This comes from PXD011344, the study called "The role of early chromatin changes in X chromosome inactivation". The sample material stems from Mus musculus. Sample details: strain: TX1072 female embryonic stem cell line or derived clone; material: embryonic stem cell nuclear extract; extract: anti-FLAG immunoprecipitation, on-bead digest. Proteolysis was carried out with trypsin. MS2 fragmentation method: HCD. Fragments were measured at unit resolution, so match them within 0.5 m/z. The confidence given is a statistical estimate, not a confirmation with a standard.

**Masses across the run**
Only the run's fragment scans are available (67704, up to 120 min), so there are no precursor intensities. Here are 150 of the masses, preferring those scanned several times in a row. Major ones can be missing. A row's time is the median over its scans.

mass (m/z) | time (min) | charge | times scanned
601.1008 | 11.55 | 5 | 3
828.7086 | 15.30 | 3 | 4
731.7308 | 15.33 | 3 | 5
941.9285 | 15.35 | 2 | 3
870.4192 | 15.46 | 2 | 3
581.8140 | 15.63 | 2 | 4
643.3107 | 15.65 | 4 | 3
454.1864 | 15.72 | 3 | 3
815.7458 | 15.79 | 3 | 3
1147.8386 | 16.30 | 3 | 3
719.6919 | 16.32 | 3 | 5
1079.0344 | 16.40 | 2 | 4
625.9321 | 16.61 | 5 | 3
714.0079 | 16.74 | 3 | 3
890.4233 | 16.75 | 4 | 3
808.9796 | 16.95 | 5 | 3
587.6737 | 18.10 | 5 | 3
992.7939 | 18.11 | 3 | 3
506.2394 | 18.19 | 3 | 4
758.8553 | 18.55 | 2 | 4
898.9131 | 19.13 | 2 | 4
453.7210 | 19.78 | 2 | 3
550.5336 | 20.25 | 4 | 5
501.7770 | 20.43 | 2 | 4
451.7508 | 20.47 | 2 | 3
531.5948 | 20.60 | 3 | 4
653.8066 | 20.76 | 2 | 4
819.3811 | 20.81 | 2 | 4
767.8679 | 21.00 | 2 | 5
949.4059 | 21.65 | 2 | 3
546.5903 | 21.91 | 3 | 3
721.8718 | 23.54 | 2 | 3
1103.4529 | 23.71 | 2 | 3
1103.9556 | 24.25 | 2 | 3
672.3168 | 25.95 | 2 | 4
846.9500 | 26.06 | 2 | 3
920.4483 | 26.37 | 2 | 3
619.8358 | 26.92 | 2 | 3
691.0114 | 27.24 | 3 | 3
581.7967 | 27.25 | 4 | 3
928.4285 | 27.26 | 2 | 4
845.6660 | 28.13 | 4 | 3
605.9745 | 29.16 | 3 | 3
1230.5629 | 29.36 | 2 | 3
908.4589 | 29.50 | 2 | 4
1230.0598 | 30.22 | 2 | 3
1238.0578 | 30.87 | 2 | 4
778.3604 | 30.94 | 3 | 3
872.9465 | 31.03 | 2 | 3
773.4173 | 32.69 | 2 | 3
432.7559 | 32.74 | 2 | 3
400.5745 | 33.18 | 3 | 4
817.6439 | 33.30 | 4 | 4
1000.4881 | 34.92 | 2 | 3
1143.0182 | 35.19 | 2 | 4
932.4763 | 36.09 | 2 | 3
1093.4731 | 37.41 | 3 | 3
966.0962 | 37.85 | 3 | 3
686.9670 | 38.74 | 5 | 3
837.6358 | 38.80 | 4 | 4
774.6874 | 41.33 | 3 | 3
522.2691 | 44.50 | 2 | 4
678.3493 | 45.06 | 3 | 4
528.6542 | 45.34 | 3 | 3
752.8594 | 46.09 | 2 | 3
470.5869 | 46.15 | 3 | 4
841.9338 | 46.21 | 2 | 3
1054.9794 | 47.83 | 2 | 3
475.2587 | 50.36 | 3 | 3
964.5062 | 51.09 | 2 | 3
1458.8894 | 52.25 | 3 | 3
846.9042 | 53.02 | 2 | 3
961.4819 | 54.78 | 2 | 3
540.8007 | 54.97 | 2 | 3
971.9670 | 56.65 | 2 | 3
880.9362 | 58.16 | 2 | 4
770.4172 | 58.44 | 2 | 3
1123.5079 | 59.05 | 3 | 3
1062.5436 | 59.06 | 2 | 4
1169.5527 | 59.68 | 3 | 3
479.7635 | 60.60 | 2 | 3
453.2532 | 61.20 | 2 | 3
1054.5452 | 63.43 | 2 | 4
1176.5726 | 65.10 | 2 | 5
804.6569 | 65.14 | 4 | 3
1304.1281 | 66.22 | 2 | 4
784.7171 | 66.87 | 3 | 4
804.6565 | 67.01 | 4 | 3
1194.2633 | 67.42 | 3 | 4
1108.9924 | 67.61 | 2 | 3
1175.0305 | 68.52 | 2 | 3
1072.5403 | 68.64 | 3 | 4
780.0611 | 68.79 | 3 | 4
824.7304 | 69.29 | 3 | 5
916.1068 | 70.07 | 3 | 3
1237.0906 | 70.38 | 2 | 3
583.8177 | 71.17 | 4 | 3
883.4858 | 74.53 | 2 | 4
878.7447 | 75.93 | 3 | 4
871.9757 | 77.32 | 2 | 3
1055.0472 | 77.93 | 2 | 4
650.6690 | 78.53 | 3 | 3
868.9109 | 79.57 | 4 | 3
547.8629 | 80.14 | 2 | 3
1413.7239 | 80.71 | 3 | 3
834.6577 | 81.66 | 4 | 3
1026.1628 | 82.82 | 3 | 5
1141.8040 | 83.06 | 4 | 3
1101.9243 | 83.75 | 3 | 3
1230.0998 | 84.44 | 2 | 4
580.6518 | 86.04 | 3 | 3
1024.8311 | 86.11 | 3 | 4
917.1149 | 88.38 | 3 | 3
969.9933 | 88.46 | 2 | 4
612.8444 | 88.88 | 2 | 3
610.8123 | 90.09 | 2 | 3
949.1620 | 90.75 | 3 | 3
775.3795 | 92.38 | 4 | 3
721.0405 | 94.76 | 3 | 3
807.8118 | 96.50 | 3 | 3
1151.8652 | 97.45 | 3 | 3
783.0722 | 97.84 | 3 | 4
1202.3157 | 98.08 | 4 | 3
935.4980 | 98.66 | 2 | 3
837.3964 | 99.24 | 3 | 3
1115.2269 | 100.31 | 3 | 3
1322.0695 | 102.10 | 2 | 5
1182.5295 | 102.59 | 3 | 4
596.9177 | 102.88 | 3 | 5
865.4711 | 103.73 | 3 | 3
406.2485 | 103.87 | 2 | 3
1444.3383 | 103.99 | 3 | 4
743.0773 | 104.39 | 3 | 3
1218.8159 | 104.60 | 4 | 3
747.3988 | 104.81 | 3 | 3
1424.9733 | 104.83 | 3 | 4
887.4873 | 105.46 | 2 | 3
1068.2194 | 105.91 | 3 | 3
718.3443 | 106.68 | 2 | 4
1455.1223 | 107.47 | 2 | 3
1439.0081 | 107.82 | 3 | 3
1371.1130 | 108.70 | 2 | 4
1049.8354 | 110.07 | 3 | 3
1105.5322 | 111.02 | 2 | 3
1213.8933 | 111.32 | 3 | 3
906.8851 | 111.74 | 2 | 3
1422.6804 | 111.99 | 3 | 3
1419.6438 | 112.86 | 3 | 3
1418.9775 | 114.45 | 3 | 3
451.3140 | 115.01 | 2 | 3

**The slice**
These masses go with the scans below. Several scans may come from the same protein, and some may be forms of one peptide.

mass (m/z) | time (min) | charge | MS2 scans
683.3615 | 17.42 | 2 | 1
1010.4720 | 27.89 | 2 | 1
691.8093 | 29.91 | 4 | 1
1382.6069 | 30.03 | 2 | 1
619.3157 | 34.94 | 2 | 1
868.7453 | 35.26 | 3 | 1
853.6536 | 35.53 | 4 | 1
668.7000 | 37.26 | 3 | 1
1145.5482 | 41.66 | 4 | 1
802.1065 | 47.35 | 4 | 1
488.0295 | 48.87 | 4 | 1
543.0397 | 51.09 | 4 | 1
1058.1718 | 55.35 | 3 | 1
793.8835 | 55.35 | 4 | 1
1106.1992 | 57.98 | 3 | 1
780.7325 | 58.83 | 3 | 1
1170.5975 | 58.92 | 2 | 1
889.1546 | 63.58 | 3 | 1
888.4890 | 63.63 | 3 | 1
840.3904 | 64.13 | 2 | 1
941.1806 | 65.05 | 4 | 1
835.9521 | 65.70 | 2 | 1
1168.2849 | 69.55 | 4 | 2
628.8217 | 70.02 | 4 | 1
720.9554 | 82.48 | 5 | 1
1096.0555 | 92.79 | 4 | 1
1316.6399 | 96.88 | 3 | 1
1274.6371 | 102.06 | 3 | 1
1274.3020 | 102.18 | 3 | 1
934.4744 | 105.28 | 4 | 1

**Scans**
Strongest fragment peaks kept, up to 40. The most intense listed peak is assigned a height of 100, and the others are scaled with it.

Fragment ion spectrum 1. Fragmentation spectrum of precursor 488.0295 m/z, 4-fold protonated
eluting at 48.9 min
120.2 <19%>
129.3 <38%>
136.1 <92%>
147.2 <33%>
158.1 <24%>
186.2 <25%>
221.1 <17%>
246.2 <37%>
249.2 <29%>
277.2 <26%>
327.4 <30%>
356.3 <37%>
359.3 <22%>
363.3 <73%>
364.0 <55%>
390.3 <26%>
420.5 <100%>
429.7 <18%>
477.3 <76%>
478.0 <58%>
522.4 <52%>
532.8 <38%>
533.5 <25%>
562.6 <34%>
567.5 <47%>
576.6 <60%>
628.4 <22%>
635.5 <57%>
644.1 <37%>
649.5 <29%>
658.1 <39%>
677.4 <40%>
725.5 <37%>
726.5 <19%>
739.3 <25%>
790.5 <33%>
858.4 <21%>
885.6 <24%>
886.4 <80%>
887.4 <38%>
Matched peaks:
129.3,a1
136.1,immonium Y
147.2,y1
221.1,b4++
246.2,y2
327.4,b3
359.3,y3
363.3,b6++
420.5,b7++
522.4,y4
532.8,b9++
576.6,b10++
635.5,y5
658.1,b11++
725.5,b6
726.5,b6 iso1
885.6,y7
Match: RLGLERNPQSYLYLVK
Probability correct: 99%

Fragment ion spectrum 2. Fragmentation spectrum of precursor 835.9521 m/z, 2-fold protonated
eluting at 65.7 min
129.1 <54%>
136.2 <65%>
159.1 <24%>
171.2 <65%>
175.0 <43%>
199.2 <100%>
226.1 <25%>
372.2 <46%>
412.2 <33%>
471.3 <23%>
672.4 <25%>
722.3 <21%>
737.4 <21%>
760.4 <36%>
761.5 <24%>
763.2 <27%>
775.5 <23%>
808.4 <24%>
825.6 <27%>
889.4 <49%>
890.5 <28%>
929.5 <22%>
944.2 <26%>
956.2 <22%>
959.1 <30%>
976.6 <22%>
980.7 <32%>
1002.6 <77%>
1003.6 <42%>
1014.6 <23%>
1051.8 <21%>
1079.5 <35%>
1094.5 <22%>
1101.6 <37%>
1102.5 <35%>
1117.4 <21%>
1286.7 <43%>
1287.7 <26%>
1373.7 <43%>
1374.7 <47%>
Matched peaks:
171.2,a2
175.0,y1
199.2,b2
737.4,y13++
760.4,y6
889.4,y7
890.5,y7 iso1
1002.6,y8
1003.6,y8 iso1
1101.6,y9
1286.7,y11
1287.7,y11 iso1
1373.7,y12
1374.7,y12 iso1
Match: VVVSGQVLELEVEDR
Probability correct: 99%

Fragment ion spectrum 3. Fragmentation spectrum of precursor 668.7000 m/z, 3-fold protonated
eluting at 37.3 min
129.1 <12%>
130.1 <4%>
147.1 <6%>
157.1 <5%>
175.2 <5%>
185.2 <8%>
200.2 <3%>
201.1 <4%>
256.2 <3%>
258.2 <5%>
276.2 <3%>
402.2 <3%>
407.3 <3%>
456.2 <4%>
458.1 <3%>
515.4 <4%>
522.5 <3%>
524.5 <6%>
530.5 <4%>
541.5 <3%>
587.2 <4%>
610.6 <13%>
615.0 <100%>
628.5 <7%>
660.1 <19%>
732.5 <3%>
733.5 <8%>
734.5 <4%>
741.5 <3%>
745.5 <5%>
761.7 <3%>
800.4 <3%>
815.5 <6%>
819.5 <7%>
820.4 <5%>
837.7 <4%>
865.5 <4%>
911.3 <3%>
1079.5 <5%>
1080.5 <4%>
Matched peaks:
129.1,y1-H2O
147.1,y1
175.2,a2
185.2,b2-H2O
258.2,b5++
402.2,b4
515.4,b5
524.5,y9++
610.6,b6-H2O
628.5,b6
732.5,y6
741.5,b7
745.5,y13++
819.5,y7
820.4,y7 iso1
837.7,y15++
Match: SDKAILLESDLSTENKLK
Probability correct: 99%

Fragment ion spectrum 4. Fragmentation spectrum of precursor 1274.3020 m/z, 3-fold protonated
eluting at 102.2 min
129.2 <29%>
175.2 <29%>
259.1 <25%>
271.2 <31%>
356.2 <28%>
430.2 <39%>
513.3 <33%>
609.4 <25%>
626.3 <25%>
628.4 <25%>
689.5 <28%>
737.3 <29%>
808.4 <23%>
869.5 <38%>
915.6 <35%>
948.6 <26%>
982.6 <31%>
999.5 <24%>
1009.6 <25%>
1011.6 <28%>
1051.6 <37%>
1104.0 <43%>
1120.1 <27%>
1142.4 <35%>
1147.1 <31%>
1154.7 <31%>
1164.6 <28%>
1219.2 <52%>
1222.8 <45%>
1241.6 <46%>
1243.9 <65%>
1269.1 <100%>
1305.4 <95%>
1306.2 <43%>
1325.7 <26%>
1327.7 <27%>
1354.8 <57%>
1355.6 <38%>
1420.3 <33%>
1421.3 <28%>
Matched peaks:
129.2,a2
175.2,y1
271.2,b3
356.2,a4
513.3,b5
609.4,b6-NH3
626.3,b6
737.3,b7-NH3
869.5,b8
915.6,y8
948.6,b18-H2O++
982.6,b9
1104.0,y29+++
1154.7,y20++
1219.2,y21++
1305.4,y23++
1354.8,y24++
1420.3,y25++
Match: VGNIEIKDLMVGDEASELRSMLEVNYPMENGIVR
Probability correct: 90%

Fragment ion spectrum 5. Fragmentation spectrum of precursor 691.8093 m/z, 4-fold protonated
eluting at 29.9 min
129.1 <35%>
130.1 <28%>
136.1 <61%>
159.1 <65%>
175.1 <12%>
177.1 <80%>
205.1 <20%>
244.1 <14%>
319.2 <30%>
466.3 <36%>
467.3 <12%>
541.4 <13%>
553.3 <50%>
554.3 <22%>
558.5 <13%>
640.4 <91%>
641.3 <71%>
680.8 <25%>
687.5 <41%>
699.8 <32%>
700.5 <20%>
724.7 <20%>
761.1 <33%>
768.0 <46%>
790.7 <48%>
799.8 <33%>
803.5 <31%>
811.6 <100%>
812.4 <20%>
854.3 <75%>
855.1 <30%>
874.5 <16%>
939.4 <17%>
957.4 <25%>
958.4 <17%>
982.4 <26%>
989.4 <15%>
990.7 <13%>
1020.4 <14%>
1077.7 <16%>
Matched peaks:
136.1,immonium Y
159.1,immonium W
175.1,y1
177.1,a2
205.1,b2
244.1,y2-H2O
319.2,y3
466.3,y4
467.3,y4 iso1
541.4,y15+++
553.3,y5
554.3,y5 iso1
640.4,y6
680.8,y12++
687.5,prec-H2O++++
724.7,y13++
768.0,y14++
799.8,y22+++
803.5,y7
811.6,y15++
854.3,y23+++
874.5,y8
939.4,b9-H2O
957.4,b9
958.4,b9 iso1
989.4,y9
1020.4,y19++
1077.7,y20++
Match: GFYDKDSSGWSSSKDKDAYSSFGSR
Probability correct: 99%

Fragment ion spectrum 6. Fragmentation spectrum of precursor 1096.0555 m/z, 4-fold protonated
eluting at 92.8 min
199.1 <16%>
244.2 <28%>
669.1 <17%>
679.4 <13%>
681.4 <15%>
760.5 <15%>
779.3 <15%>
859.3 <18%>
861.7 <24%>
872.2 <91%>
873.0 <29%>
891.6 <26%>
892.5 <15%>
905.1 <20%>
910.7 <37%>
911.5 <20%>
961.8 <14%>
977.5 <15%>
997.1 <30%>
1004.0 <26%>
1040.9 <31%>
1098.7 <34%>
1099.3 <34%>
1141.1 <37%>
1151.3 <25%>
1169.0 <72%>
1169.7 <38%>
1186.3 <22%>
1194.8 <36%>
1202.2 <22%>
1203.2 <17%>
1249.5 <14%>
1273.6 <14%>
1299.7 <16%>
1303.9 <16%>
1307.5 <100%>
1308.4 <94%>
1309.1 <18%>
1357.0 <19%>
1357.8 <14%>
Matched peaks:
199.1,b2-H2O
244.2,y2
859.3,b8-H2O
861.7,y15++
872.2,y24+++
905.1,y25+++
961.8,y17++
997.1,y18++
1040.9,y19++ or b19++
1098.7,y30+++
1151.3,b21++
1169.0,y32+++
1194.8,b22++
1273.6,b24++
1307.5,y24++
1357.0,y25++
Match: ESSEDTEVPLPNKEIVPESGYSASIDEINEADLVRPLLPK selected as M+1
Probability correct: 35%

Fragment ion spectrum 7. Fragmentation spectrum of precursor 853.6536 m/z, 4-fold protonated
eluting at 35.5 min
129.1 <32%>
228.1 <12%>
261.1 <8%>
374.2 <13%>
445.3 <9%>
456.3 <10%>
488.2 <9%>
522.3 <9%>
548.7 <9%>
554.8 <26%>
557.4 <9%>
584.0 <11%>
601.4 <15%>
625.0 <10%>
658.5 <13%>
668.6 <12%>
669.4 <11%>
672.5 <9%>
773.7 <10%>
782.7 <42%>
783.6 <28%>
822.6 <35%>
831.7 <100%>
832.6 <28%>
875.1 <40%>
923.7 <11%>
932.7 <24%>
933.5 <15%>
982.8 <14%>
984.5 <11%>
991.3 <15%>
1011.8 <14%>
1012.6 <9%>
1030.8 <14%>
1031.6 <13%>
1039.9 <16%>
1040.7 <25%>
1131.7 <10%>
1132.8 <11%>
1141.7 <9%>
Matched peaks:
228.1,b2
456.3,y4
488.2,b4
557.4,y5 or b11-H2O++
601.4,b5
625.0,y11++
672.5,b6
782.7,y16-H3PO4++ or y15++
875.1,y17++
932.7,y18++
982.8,y19++
984.5,y9
1011.8,y20++
1039.9,y21++
Match: KVPYLASSPSTSDGGTDSPGTASPS[Phospho]PTKTTPSPR
Probability correct: 75%
Next best: KVPYLASSPSTSDGGTDSPGTAS[Phospho]PSPTKTTPSPR (prob. 15%)
Positional isomers that this scan does not fully resolve.

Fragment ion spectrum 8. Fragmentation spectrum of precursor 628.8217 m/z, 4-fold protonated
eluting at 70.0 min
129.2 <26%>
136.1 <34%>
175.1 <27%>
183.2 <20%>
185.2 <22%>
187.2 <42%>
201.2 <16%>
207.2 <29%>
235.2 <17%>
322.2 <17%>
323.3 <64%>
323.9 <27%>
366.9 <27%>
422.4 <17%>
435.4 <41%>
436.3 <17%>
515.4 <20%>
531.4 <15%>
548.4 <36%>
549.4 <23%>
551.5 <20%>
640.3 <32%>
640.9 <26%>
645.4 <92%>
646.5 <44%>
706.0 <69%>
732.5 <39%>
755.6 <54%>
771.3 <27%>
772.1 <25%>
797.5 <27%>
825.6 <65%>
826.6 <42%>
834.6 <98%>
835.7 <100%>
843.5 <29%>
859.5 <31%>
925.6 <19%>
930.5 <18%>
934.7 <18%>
Matched peaks:
175.1,y1
322.2,y2
323.3,y5++
366.9,y6++
435.4,y3
436.3,y3 iso1
531.4,y4-NH3
548.4,y4
640.3,b12++
645.4,y5
646.5,y5 iso1
706.0,b13++
732.5,y6
755.6,b14++
825.6,b16-H2O++
834.6,b16++
934.7,b18++
Match: SGPLGHDSREQDMVTGLSPLLFR
Probability correct: 99%

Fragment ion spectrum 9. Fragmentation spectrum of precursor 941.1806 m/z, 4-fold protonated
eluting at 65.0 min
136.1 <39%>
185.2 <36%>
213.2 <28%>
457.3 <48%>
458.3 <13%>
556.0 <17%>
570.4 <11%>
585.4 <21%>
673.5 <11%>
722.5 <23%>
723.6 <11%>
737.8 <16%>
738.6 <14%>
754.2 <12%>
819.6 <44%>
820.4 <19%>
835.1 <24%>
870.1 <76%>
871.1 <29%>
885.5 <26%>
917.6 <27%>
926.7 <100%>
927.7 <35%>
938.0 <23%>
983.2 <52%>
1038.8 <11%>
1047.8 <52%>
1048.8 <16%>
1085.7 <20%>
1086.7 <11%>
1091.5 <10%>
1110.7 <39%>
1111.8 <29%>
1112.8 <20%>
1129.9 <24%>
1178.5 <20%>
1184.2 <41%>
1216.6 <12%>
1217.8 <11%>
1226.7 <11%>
Matched peaks:
136.1,immonium Y
185.2,a2
213.2,b2
457.3,y4
458.3,y4 iso1
585.4,y5
673.5,y11++
722.5,y6
723.6,y6 iso1
819.6,y13++
835.1,b14++
870.1,y14++
885.5,y7
917.6,b8
926.7,y15++
983.2,y16++
1038.8,y17-H2O++
1047.8,y17++
1085.7,y9
1086.7,y9 iso1
1129.9,y28+++
1184.2,y29+++
1216.6,y10
1217.8,y10 iso1
1226.7,y20++
Match: VLYNANKNDDYDNEEILTYEEMSLYHQPANR
Probability correct: 99%

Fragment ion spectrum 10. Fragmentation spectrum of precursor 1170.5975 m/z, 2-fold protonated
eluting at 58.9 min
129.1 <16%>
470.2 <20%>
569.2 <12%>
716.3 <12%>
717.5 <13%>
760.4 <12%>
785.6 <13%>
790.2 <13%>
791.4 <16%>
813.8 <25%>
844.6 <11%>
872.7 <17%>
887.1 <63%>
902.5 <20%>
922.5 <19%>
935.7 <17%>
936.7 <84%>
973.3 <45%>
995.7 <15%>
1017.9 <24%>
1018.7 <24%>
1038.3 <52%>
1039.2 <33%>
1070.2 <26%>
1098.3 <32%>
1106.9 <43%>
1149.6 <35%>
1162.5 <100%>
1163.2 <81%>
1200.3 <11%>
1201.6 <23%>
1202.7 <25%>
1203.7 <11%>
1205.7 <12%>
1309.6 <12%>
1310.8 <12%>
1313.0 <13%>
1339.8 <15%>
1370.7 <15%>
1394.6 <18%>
Matched peaks:
129.1,a1 or y1-H2O
470.2,y4
569.2,y5
716.3,y6
760.4,b6
791.4,y15++
844.6,y7
902.5,b8
1162.5,prec-NH3++
1201.6,b11
1309.6,y12
1310.8,y12 iso1
Match: RTELFIAAEGIHTGQFVYCGK
Probability correct: 90%

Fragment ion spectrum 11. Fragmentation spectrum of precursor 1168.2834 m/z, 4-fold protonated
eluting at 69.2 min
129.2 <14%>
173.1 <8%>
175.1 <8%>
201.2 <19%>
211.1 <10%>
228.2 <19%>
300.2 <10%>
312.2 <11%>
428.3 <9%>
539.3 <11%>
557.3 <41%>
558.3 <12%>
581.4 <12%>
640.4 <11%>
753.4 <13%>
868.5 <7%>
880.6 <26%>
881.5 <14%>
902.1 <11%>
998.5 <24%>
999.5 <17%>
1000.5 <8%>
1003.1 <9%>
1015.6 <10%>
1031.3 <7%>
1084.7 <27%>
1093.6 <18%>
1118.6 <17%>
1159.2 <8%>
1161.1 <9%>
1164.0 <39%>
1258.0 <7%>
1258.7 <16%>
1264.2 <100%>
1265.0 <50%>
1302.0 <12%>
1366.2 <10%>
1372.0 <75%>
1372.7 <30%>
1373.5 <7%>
Matched peaks:
173.1,a2
175.1,y1
201.2,b2
300.2,b3
312.2,y2
428.3,b4
539.3,b5-H2O
557.3,b5
558.3,b5 iso1
640.4,y5
753.4,y6
868.5,y7
880.6,b8
881.5,b8 iso1
902.1,y16++
998.5,y8-NH3 or y25+++
1003.1,b18++
1015.6,y8
1031.3,y18++
1084.7,b19++
1161.1,y29+++ or y20-H2O++
1258.0,y32-H2O+++
1258.7,y10
1264.2,y32+++
1302.0,y33+++
1372.0,y35+++
Match: TVVKEPLLPPDDDTRDNVYYYDEEGGGEEDQDFDLSQLHR selected as M+1
Probability correct: 85%

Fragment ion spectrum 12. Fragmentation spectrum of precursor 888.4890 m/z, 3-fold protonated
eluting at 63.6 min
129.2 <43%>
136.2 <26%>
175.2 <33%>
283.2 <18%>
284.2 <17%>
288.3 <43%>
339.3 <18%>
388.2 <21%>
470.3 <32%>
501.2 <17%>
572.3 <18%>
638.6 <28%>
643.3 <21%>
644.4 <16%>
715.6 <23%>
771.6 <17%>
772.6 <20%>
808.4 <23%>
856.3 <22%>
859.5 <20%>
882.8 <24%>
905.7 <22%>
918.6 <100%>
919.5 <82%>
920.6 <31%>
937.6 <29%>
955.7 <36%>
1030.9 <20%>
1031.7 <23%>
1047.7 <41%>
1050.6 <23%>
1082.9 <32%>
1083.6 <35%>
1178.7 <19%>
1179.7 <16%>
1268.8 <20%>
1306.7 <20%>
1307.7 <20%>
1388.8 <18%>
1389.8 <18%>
Matched peaks:
175.2,y1
638.6,b11++ or b17+++
772.6,a7
882.8,prec-H2O+++
937.6,b8
1030.9,y18++ or b18++
1050.6,y9
1178.7,y10
1179.7,y10 iso1
1388.8,y12
1389.8,y12 iso1
Match: KTVFQPVHPIQPIQMPAFTTVQR
Probability correct: 90%

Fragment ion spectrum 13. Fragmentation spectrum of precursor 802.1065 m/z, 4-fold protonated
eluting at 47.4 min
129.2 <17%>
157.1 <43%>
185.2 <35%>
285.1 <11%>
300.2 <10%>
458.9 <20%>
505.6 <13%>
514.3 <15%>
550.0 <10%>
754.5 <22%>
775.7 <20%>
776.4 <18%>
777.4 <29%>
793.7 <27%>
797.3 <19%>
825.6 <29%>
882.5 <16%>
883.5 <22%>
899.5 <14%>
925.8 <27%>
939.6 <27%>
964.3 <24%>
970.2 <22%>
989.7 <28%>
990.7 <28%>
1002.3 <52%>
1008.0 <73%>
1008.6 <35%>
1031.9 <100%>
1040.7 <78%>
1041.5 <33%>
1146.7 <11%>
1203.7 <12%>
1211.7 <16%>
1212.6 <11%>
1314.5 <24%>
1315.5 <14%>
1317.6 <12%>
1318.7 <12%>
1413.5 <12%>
Matched peaks:
129.2,y1-H2O
157.1,a2
185.2,b2
300.2,b3
514.3,b9++ or a5
775.7,b21+++ or y14++
825.6,y15++ or y7
882.5,y8
899.5,b8
939.6,y17++
1008.0,y27+++
1040.7,y19++
1211.7,y22++ or y11
1314.5,y12
1315.5,y12 iso1
1413.5,y13
Match: LADNQNKDQVTTLDVHVCD[Dehydrated]CEGTVNNCM[Oxidation]K
Probability correct: 40%
Next best: LADNQNKDQVTTLDVHVCDCE[Dehydrated]GTVNNCM[Oxidation]K (prob. 40%); LADNQNKDQVTTLDVHVCDCEGT[Dehydrated]VNNCM[Oxidation]K (prob. 5%)
Positional isomers that this scan does not fully resolve.

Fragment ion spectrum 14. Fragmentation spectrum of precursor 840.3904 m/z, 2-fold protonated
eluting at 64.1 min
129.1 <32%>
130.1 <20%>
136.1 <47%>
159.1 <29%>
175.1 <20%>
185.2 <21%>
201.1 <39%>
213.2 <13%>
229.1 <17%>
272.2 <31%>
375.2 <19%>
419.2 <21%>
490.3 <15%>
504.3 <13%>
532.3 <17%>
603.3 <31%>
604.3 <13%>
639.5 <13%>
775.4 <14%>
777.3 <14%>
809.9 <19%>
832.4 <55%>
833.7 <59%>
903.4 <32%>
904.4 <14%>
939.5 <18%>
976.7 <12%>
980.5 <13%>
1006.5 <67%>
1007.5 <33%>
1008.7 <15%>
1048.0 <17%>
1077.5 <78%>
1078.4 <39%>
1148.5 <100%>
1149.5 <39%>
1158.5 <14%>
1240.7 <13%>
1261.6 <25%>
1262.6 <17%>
Matched peaks:
175.1,y1
229.1,y2-NH3
272.2,b3
375.2,y3
419.2,b4
490.3,y4
504.3,a5
532.3,b5
603.3,y5 or b6
775.4,y7
777.3,b8
832.4,y8
903.4,y9
904.4,y9 iso1
1006.5,y10
1007.5,y10 iso1
1077.5,y11
1078.4,y11 iso1
1148.5,y12
1149.5,y12 iso1
1261.6,y13
1262.6,y13 iso1
Match: AAEFLAACAGGDLDEAR
Probability correct: 99%

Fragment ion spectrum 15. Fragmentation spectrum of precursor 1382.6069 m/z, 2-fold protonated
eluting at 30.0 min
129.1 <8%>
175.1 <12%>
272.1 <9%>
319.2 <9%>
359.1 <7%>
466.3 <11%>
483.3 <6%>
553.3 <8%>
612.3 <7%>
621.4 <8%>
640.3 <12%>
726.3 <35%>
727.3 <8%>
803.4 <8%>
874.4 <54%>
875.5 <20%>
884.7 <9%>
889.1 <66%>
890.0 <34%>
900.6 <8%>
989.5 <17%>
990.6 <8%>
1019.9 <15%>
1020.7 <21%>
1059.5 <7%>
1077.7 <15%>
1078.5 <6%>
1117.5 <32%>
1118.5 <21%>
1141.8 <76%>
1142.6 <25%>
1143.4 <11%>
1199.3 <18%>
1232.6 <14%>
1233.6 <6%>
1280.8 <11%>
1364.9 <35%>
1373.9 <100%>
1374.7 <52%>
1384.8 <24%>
Same neutral mass as scan 5, in a different charge state and at about the same time. Recurring here: scan 5's y3, y4, y5, y6, y7, y8, y9 and y20++.
Matched peaks:
175.1,y1
319.2,y3
466.3,y4
483.3,b4
553.3,y5
640.3,y6
726.3,b6
727.3,b6 iso1
803.4,y7
874.4,y8
875.5,y8 iso1
900.6,b8
989.5,y9
990.6,y9 iso1
1019.9,y19++
1077.7,y20++
1117.5,y10
1118.5,y10 iso1
1141.8,y21++
1199.3,y22++
1232.6,y11
1233.6,y11 iso1
1280.8,y23++
1373.9,prec-H2O++
Match: GFYDKDSSGWSSSKDKDAYSSFGSR
Probability correct: 99%

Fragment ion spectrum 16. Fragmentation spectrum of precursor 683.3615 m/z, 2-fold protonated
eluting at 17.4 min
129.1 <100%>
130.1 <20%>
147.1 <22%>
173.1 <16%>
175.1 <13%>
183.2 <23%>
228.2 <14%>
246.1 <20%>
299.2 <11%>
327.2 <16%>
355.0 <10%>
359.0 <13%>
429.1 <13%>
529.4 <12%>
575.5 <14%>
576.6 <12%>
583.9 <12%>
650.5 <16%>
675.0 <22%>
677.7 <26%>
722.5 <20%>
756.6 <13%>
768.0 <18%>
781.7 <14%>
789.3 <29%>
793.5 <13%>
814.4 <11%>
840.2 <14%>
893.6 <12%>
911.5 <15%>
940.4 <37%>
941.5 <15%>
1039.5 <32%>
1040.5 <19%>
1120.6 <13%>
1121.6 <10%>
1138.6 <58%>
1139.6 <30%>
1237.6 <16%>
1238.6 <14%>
Matched peaks:
129.1,y1-H2O
147.1,y1
228.2,b2
246.1,y2
299.2,a3
327.2,b3
529.4,b5
722.5,y7
940.4,y9
941.5,y9 iso1
1039.5,y10
1040.5,y10 iso1
1120.6,b11
1121.6,b11 iso1
1138.6,y11
1139.6,y11 iso1
1237.6,y12
1238.6,y12 iso1
Match: KVVVCDNGTGFVK
Probability correct: 99%

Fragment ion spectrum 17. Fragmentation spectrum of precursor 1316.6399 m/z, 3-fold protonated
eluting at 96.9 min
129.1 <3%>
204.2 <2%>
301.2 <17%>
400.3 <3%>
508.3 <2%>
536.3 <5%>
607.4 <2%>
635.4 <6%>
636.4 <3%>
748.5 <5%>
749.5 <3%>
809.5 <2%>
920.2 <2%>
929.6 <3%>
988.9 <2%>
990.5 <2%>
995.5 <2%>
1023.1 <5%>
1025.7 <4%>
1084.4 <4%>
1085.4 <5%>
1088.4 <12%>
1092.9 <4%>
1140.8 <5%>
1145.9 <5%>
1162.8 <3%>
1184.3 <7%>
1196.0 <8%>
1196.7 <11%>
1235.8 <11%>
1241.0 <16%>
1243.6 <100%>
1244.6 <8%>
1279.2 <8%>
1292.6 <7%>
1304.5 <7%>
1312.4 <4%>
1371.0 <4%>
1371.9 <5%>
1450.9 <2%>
Matched peaks:
129.1,y1-H2O
204.2,y2
301.2,y3
400.3,y4
508.3,a5
536.3,b5
607.4,a6
635.4,b6
636.4,b6 iso1
748.5,b7
1371.0,y24++
Match: GDILHVISQEDPNWWQAYREGDEDNQPLAGLVPGK selected as M+1
Probability correct: 90%

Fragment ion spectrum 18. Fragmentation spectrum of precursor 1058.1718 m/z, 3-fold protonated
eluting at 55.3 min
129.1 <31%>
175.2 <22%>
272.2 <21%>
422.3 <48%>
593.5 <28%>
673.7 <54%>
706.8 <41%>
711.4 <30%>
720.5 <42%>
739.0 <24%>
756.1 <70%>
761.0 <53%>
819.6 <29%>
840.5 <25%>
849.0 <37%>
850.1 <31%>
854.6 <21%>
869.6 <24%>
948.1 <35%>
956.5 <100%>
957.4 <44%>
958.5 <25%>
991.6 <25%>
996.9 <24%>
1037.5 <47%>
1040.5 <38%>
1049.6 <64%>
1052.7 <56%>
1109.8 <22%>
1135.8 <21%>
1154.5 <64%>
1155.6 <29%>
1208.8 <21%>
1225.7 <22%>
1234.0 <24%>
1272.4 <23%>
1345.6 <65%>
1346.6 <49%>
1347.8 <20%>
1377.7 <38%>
Matched peaks:
175.2,y1
272.2,y2
673.7,y18+++ or y11++
711.4,b14-H2O++
720.5,b14++
761.0,b15-H2O++
819.6,b16++
840.5,b8-NH3
869.6,y7
956.5,b9
957.4,b9 iso1
1154.5,b11
1155.6,b11 iso1
1345.6,y11
1346.6,y11 iso1
Match: TEQSRPTGVPTPTSVVSCPSYEEVMHTPR
Probability correct: 90%

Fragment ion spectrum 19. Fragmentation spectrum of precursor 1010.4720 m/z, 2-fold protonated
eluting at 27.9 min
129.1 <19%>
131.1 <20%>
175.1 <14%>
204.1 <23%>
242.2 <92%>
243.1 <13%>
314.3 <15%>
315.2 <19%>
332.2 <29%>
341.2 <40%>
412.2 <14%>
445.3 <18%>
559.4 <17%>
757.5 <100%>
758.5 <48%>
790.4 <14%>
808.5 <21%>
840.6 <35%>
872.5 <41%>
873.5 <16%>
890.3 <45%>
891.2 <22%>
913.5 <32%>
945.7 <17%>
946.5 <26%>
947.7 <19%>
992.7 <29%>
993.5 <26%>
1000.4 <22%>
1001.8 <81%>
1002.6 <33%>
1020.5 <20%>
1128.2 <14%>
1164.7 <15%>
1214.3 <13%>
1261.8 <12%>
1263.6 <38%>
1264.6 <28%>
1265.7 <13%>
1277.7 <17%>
Matched peaks:
175.1,y1
242.2,b3
315.2,y3-H2O
412.2,b5
890.3,y15++
1001.8,prec-H2O++
Match: SGPGLSDMHQYSQWLASR
Probability correct: 45%

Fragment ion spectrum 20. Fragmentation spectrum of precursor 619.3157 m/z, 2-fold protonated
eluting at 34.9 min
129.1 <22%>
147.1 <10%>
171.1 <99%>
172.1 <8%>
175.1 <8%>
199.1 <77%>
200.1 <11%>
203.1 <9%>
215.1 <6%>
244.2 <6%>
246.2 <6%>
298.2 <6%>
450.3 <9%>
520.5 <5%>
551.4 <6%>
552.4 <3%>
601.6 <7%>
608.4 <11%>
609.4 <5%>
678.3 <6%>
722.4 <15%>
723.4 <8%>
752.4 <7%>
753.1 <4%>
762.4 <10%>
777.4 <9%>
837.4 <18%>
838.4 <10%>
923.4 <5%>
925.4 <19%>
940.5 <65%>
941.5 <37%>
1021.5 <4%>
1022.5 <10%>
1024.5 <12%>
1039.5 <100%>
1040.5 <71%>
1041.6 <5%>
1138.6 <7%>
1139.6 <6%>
Relative to scan 16, the neutral mass is about 128.09 Da lighter. The peaks in common include that scan's y1, y2, y7, y9, y10 and y11. Shifted by that mass: that scan's b3 to 199.1 (b2 here).
Matched peaks:
129.1,y1-H2O
147.1,y1
171.1,a2
199.1,b2
246.2,y2
298.2,b3
450.3,y4
520.5,y10++
551.4,y5
608.4,y6
609.4,y6 iso1
722.4,y7
723.4,y7 iso1
837.4,y8
838.4,y8 iso1
923.4,y9-NH3
940.5,y9
941.5,y9 iso1
1021.5,y10-H2O
1022.5,y10-NH3
1039.5,y10
1040.5,y10 iso1
1138.6,y11
1139.6,y11 iso1
Match: VVVCDNGTGFVK
Probability correct: 99%

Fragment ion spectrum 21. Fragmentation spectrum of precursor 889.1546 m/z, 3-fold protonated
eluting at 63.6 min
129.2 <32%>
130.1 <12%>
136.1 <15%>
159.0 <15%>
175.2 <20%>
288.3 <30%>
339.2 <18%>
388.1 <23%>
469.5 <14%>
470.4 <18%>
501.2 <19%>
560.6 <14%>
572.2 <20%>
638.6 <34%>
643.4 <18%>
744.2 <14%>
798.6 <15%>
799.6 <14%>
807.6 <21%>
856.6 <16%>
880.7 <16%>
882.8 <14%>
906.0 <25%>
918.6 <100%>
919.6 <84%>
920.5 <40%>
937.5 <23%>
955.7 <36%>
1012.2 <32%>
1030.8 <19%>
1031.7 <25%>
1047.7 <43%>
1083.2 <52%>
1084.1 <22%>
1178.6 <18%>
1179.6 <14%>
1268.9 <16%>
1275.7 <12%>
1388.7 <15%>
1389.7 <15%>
Matched peaks:
175.2,y1
469.5,b8++
638.6,b11++ or b17+++
798.6,b14-H2O++
807.6,b14++
882.8,prec-H2O+++
937.5,b8
1030.8,y18++ or b18++
1178.6,y10
1179.6,y10 iso1
1275.7,b11
1388.7,y12
1389.7,y12 iso1
Match: KTVFQPVHPIQPIQMPAFTTVQR selected as M+2
Probability correct: 80%
Next best: KTVFQPVHPIQPIQMPAFTTVQ[Deamidated]R selected as M+1 (prob. 5%)
The extra dalton could be deamidation or an isotope peak.

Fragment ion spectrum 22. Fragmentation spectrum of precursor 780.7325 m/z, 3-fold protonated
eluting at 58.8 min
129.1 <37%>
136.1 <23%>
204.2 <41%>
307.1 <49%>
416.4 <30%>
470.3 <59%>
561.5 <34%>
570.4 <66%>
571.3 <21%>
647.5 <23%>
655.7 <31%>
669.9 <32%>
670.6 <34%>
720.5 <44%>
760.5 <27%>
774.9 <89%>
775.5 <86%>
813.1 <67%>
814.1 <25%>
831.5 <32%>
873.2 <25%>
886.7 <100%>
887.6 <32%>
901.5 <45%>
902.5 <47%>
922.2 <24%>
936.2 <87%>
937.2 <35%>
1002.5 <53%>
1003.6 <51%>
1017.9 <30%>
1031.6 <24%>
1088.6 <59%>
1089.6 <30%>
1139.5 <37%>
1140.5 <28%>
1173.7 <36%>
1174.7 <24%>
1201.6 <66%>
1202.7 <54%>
The same neutral mass as scan 10, in a different charge state and at about the same time. Shared peaks include that scan's b6, b8, b11 and y4.
Matched peaks:
129.1,a1 or y1-H2O
136.1,immonium Y
204.2,y2
307.1,y3
416.4,b7++
470.3,y4
570.4,y10++
647.5,b5
655.7,y12++
669.9,b12++
760.5,b6
774.9,prec-H2O+++
813.1,b15++
831.5,b7
886.7,b16++
901.5,y8
902.5,b8
936.2,b17++
1002.5,y9
1017.9,b18++
1031.6,b9
1088.6,b10
1089.6,b10 iso1
1139.5,y10
1140.5,y10 iso1
1201.6,b11
1202.7,b11 iso1
Match: RTELFIAAEGIHTGQFVYCGK
Probability correct: 99%

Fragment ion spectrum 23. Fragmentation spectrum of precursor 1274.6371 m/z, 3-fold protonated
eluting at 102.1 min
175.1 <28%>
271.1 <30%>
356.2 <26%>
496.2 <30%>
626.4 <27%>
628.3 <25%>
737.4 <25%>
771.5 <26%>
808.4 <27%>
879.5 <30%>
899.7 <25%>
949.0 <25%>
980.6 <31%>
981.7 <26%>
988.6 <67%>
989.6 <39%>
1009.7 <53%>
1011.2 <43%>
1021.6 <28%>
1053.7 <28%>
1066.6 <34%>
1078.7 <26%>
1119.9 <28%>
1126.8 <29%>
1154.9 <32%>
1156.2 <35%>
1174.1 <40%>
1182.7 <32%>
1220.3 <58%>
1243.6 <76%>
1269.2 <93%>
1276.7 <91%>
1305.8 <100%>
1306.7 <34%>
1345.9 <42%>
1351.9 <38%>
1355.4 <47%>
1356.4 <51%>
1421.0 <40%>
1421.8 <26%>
Matched peaks:
175.1,y1
271.1,b3
356.2,a4
496.2,b5-NH3
626.4,b6
737.4,b7-NH3
1011.2,y17++
1066.6,y28+++
1119.9,y19++
1126.8,b30+++
1154.9,y20++
1305.8,y23++
1355.4,y24++
1421.0,y25++
Match: VGNIEIKDLMVGDEASELRSMLEVNYPMEN[Deamidated]GIVR
Probability correct: 40%
Next best: VGNIEIKDLMVGDEASELRSMLEVN[Deamidated]YPMENGIVR (prob. 30%); VGNIEIKDLMVGDEASELRSMLEVNYPMENGIVR selected as M+1 (prob. 15%)

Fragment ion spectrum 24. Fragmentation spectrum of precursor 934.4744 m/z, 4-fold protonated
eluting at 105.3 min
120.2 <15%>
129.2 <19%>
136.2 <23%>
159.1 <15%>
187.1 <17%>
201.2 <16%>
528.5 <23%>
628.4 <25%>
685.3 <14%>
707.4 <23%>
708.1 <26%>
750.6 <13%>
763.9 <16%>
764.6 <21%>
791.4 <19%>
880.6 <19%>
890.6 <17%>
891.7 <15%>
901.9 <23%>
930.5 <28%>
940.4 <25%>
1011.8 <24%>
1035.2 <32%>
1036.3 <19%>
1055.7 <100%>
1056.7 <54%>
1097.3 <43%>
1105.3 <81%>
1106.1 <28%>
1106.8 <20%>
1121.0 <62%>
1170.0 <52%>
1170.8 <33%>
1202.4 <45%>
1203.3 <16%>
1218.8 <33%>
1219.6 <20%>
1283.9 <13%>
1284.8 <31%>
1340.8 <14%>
Matched peaks: no ion series assigned
Match: unassigned

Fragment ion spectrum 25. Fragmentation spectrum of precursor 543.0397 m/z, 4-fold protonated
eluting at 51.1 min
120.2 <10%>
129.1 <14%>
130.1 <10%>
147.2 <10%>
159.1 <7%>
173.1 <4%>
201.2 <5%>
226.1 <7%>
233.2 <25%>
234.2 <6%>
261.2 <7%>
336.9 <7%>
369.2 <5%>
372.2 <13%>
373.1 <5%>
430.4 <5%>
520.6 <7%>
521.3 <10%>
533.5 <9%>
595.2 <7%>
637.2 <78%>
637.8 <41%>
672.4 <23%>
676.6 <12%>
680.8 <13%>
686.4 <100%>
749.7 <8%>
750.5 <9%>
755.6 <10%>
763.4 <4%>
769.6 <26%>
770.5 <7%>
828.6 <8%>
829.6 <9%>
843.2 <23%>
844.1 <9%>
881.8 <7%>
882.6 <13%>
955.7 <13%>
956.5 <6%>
Matched peaks:
129.1,y1-H2O
147.2,y1
159.1,immonium W
372.2,y3
373.1,y3 iso1
521.3,y9++
686.4,y6
Match: QELICKWIDPEQLSNPKK
Probability correct: 90%

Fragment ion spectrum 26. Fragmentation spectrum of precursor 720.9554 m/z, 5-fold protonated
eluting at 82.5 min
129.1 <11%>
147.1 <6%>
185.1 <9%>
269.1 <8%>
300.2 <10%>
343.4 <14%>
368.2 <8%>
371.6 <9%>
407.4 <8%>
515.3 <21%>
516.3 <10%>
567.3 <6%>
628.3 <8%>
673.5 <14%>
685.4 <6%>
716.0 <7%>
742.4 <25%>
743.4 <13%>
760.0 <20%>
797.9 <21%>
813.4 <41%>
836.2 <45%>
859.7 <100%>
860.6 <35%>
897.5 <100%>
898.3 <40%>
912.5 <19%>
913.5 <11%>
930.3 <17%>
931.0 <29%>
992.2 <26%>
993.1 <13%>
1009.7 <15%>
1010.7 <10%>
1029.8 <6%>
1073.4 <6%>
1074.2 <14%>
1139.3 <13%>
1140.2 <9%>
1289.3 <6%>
Matched peaks:
129.1,y1-H2O
147.1,y1
269.1,b2
343.4,b6++
368.2,b3
371.6,b7++
407.4,b8++
515.3,b4
567.3,y4
628.3,b5
673.5,y15+++
685.4,b6
716.0,y16+++
742.4,b7
743.4,b7 iso1
760.0,y17+++
813.4,b8
836.2,y19+++
859.7,y20+++
897.5,y21+++
912.5,b9
913.5,b9 iso1
930.3,y22+++
992.2,y25+++
1009.7,y15++
1029.8,y26+++
1073.4,y16++
1139.3,y17++
Match: HMVFLGGAVLADIMKDKDNFWMTRQEYQEK
Probability correct: 99%

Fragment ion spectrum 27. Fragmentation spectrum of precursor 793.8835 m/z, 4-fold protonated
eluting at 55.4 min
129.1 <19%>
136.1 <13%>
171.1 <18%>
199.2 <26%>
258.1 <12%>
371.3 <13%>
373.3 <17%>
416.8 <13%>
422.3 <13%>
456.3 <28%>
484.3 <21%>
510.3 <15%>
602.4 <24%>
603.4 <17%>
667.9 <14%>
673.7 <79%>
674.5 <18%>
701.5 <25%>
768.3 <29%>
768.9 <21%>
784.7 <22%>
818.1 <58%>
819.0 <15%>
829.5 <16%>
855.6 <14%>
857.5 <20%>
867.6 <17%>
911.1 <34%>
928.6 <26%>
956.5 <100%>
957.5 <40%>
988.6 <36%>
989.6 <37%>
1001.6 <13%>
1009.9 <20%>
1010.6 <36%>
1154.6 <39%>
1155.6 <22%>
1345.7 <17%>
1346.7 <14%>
The same neutral mass as scan 18, at another charge and at about the same time. Recurring here: that scan's b9, b11 and y11.
Matched peaks:
136.1,immonium Y
373.3,y3
510.3,y4
602.4,b5
673.7,y18+++ or y11++
768.3,y13++
818.1,y14++
829.5,a8
857.5,b8
867.6,y15++
911.1,y16++
956.5,b9
957.5,b9 iso1
1009.9,y18++
1154.6,b11
1155.6,b11 iso1
1345.7,y11
1346.7,y11 iso1
Match: TEQSRPTGVPTPTSVVSCPSYEEVMHTPR
Probability correct: 90%

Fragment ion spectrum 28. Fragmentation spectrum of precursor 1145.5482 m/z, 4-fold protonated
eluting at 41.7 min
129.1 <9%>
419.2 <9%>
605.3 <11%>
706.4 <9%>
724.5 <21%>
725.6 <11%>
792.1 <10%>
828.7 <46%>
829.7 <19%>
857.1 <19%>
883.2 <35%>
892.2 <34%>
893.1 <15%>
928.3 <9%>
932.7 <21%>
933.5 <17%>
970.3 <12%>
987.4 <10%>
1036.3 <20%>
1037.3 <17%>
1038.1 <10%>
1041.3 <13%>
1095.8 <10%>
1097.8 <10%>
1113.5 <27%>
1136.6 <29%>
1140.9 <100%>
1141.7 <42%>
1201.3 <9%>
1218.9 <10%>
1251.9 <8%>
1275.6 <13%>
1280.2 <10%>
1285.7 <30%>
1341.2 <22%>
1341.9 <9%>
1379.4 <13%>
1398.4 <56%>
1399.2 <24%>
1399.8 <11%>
Matched peaks: no ion series assigned
Match: no reliable match

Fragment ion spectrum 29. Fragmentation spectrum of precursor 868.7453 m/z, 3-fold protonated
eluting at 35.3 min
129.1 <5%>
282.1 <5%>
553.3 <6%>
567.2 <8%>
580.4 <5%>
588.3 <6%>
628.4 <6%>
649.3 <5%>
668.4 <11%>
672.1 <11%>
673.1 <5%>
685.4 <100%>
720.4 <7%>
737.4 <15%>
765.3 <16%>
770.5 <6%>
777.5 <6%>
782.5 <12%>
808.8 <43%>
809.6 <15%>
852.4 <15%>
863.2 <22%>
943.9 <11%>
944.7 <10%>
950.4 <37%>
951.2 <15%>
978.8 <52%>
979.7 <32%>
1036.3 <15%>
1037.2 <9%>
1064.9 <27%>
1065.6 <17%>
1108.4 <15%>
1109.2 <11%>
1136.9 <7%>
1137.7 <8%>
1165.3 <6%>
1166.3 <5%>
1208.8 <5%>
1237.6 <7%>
Matched peaks:
649.3,b8
672.1,y13++
685.4,y20-H2O+++ or y20-NH3+++
765.3,y14++
808.8,y15++
863.2,prec-H2O+++
950.4,y18++
978.8,y19++
1036.3,y20++
1064.9,y21++
1108.4,y22++
1165.3,y24++
1208.8,y25++
Match: MGSGGSGDGPSVSWSQQTRPAAAVTGR
Probability correct: 99%

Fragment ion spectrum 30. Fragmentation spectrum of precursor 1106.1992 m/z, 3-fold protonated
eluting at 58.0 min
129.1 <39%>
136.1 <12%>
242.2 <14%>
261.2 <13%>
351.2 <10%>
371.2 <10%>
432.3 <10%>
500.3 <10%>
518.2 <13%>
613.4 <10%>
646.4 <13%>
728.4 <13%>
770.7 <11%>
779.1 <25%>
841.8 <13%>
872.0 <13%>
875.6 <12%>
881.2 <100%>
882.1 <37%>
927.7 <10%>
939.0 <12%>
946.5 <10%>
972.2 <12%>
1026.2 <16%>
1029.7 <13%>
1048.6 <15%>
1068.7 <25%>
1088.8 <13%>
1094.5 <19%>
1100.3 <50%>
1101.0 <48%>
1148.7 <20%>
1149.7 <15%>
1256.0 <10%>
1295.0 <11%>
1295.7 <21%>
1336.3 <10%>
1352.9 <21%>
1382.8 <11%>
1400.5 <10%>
Matched peaks:
129.1,y1-H2O
242.2,b2
261.2,y2
371.2,b3
500.3,b4
518.2,y4
613.4,b5
646.4,y5
728.4,b6
841.8,b14++ or b7
875.6,y14++
972.2,b16++
1026.2,y25+++
1029.7,b17++
1068.7,b9
1094.5,b18++
1100.3,prec-H2O+++
1295.0,y21++
1336.3,b22++
1352.9,y22++
1400.5,b23++ or y23-H2O++
Match: LKEEIDLLNRDLDDMEDENEQLKQENK
Probability correct: 99%

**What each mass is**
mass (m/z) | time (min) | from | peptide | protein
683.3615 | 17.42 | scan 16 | KVVVCDNGTGFVK | Actr2
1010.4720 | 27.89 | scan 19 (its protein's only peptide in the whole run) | SGPGLSDMHQYSQWLASR (only a guess) | Gas2, if the peptide is right (rests on one peptide)
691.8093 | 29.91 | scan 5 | GFYDKDSSGWSSSKDKDAYSSFGSR | Ddx3x
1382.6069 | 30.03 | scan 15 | GFYDKDSSGWSSSKDKDAYSSFGSR | Ddx3x
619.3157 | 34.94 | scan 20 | VVVCDNGTGFVK | Actr2
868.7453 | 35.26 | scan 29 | MGSGGSGDGPSVSWSQQTRPAAAVTGR | Ccdc61
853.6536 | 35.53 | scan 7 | KVPYLASSPSTSDGGTDSPGTASPS[Phospho]PTKTTPSPR (site uncertain) | Kctd3
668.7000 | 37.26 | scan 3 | SDKAILLESDLSTENKLK | Ankrd11
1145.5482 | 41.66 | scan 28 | not assigned | -
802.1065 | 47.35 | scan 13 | LADNQNKDQVTTLDVHVCD[Dehydrated]CEGTVNNCM[Oxidation]K (site uncertain) | Cdh1
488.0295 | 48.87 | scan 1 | RLGLERNPQSYLYLVK | Myo1c
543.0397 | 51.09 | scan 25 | QELICKWIDPEQLSNPKK | Zic2
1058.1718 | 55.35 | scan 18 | TEQSRPTGVPTPTSVVSCPSYEEVMHTPR | Ankrd11
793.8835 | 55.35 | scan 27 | TEQSRPTGVPTPTSVVSCPSYEEVMHTPR | Ankrd11
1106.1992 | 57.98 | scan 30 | LKEEIDLLNRDLDDMEDENEQLKQENK | Pawr
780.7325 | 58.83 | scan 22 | RTELFIAAEGIHTGQFVYCGK | Rpl8
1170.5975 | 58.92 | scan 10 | RTELFIAAEGIHTGQFVYCGK | Rpl8
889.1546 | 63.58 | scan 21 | KTVFQPVHPIQPIQMPAFTTVQR selected as M+2 (uncertain) | Cnot10
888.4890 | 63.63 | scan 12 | KTVFQPVHPIQPIQMPAFTTVQR | Cnot10
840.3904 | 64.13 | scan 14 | AAEFLAACAGGDLDEAR | Ppp1r12c
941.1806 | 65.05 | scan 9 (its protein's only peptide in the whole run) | VLYNANKNDDYDNEEILTYEEMSLYHQPANR | Pals1 (rests on one peptide)
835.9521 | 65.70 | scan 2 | VVVSGQVLELEVEDR | Ccdc61
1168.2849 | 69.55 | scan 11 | TVVKEPLLPPDDDTRDNVYYYDEEGGGEEDQDFDLSQLHR selected as M+1 | Cdh1
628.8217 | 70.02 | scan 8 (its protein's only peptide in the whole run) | SGPLGHDSREQDMVTGLSPLLFR | Mast2 (rests on one peptide)
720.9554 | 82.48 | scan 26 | HMVFLGGAVLADIMKDKDNFWMTRQEYQEK | Actr2
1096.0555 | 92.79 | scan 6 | ESSEDTEVPLPNKEIVPESGYSASIDEINEADLVRPLLPK selected as M+1 (only a guess) | Son, if the peptide is right
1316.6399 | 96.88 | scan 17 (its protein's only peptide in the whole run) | GDILHVISQEDPNWWQAYREGDEDNQPLAGLVPGK selected as M+1 | Pals1 (rests on one peptide)
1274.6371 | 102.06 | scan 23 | VGNIEIKDLMVGDEASELRSMLEVNYPMEN[Deamidated]GIVR (modification uncertain) | Actr2
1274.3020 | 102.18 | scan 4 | VGNIEIKDLMVGDEASELRSMLEVNYPMENGIVR | Actr2
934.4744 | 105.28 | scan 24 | not assigned | -

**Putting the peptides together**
- Scans 2 and 29: 2 peptides of Centrosomal protein CCDC61 (Ccdc61, Q3UJV1). These scans cover residues 22-36 and 369-395 of its 511 residues.
- Scans 3, 18 and 27: 2 peptides of Ankyrin repeat domain-containing protein 11 (Ankrd11, E9Q4F7). These scans cover residues 672-689 and 1679-1707 of its 2643 residues.
- Scans 4, 16, 20, 23 and 26: 4 peptides of Actin-related protein 2 (Actr2, P61161). These scans cover residues 7-19, 47-80 and 352-381 of its 394 residues.
- Scans 9 and 17: 2 peptides of Protein PALS1 (Pals1, Q9JLB2). These scans cover residues 376-410 and 448-478 of its 675 residues.
- Scans 11 and 13: 2 peptides of Cadherin-1 (Cdh1, P09803). These scans cover residues 671-699 and 737-776 of its 884 residues.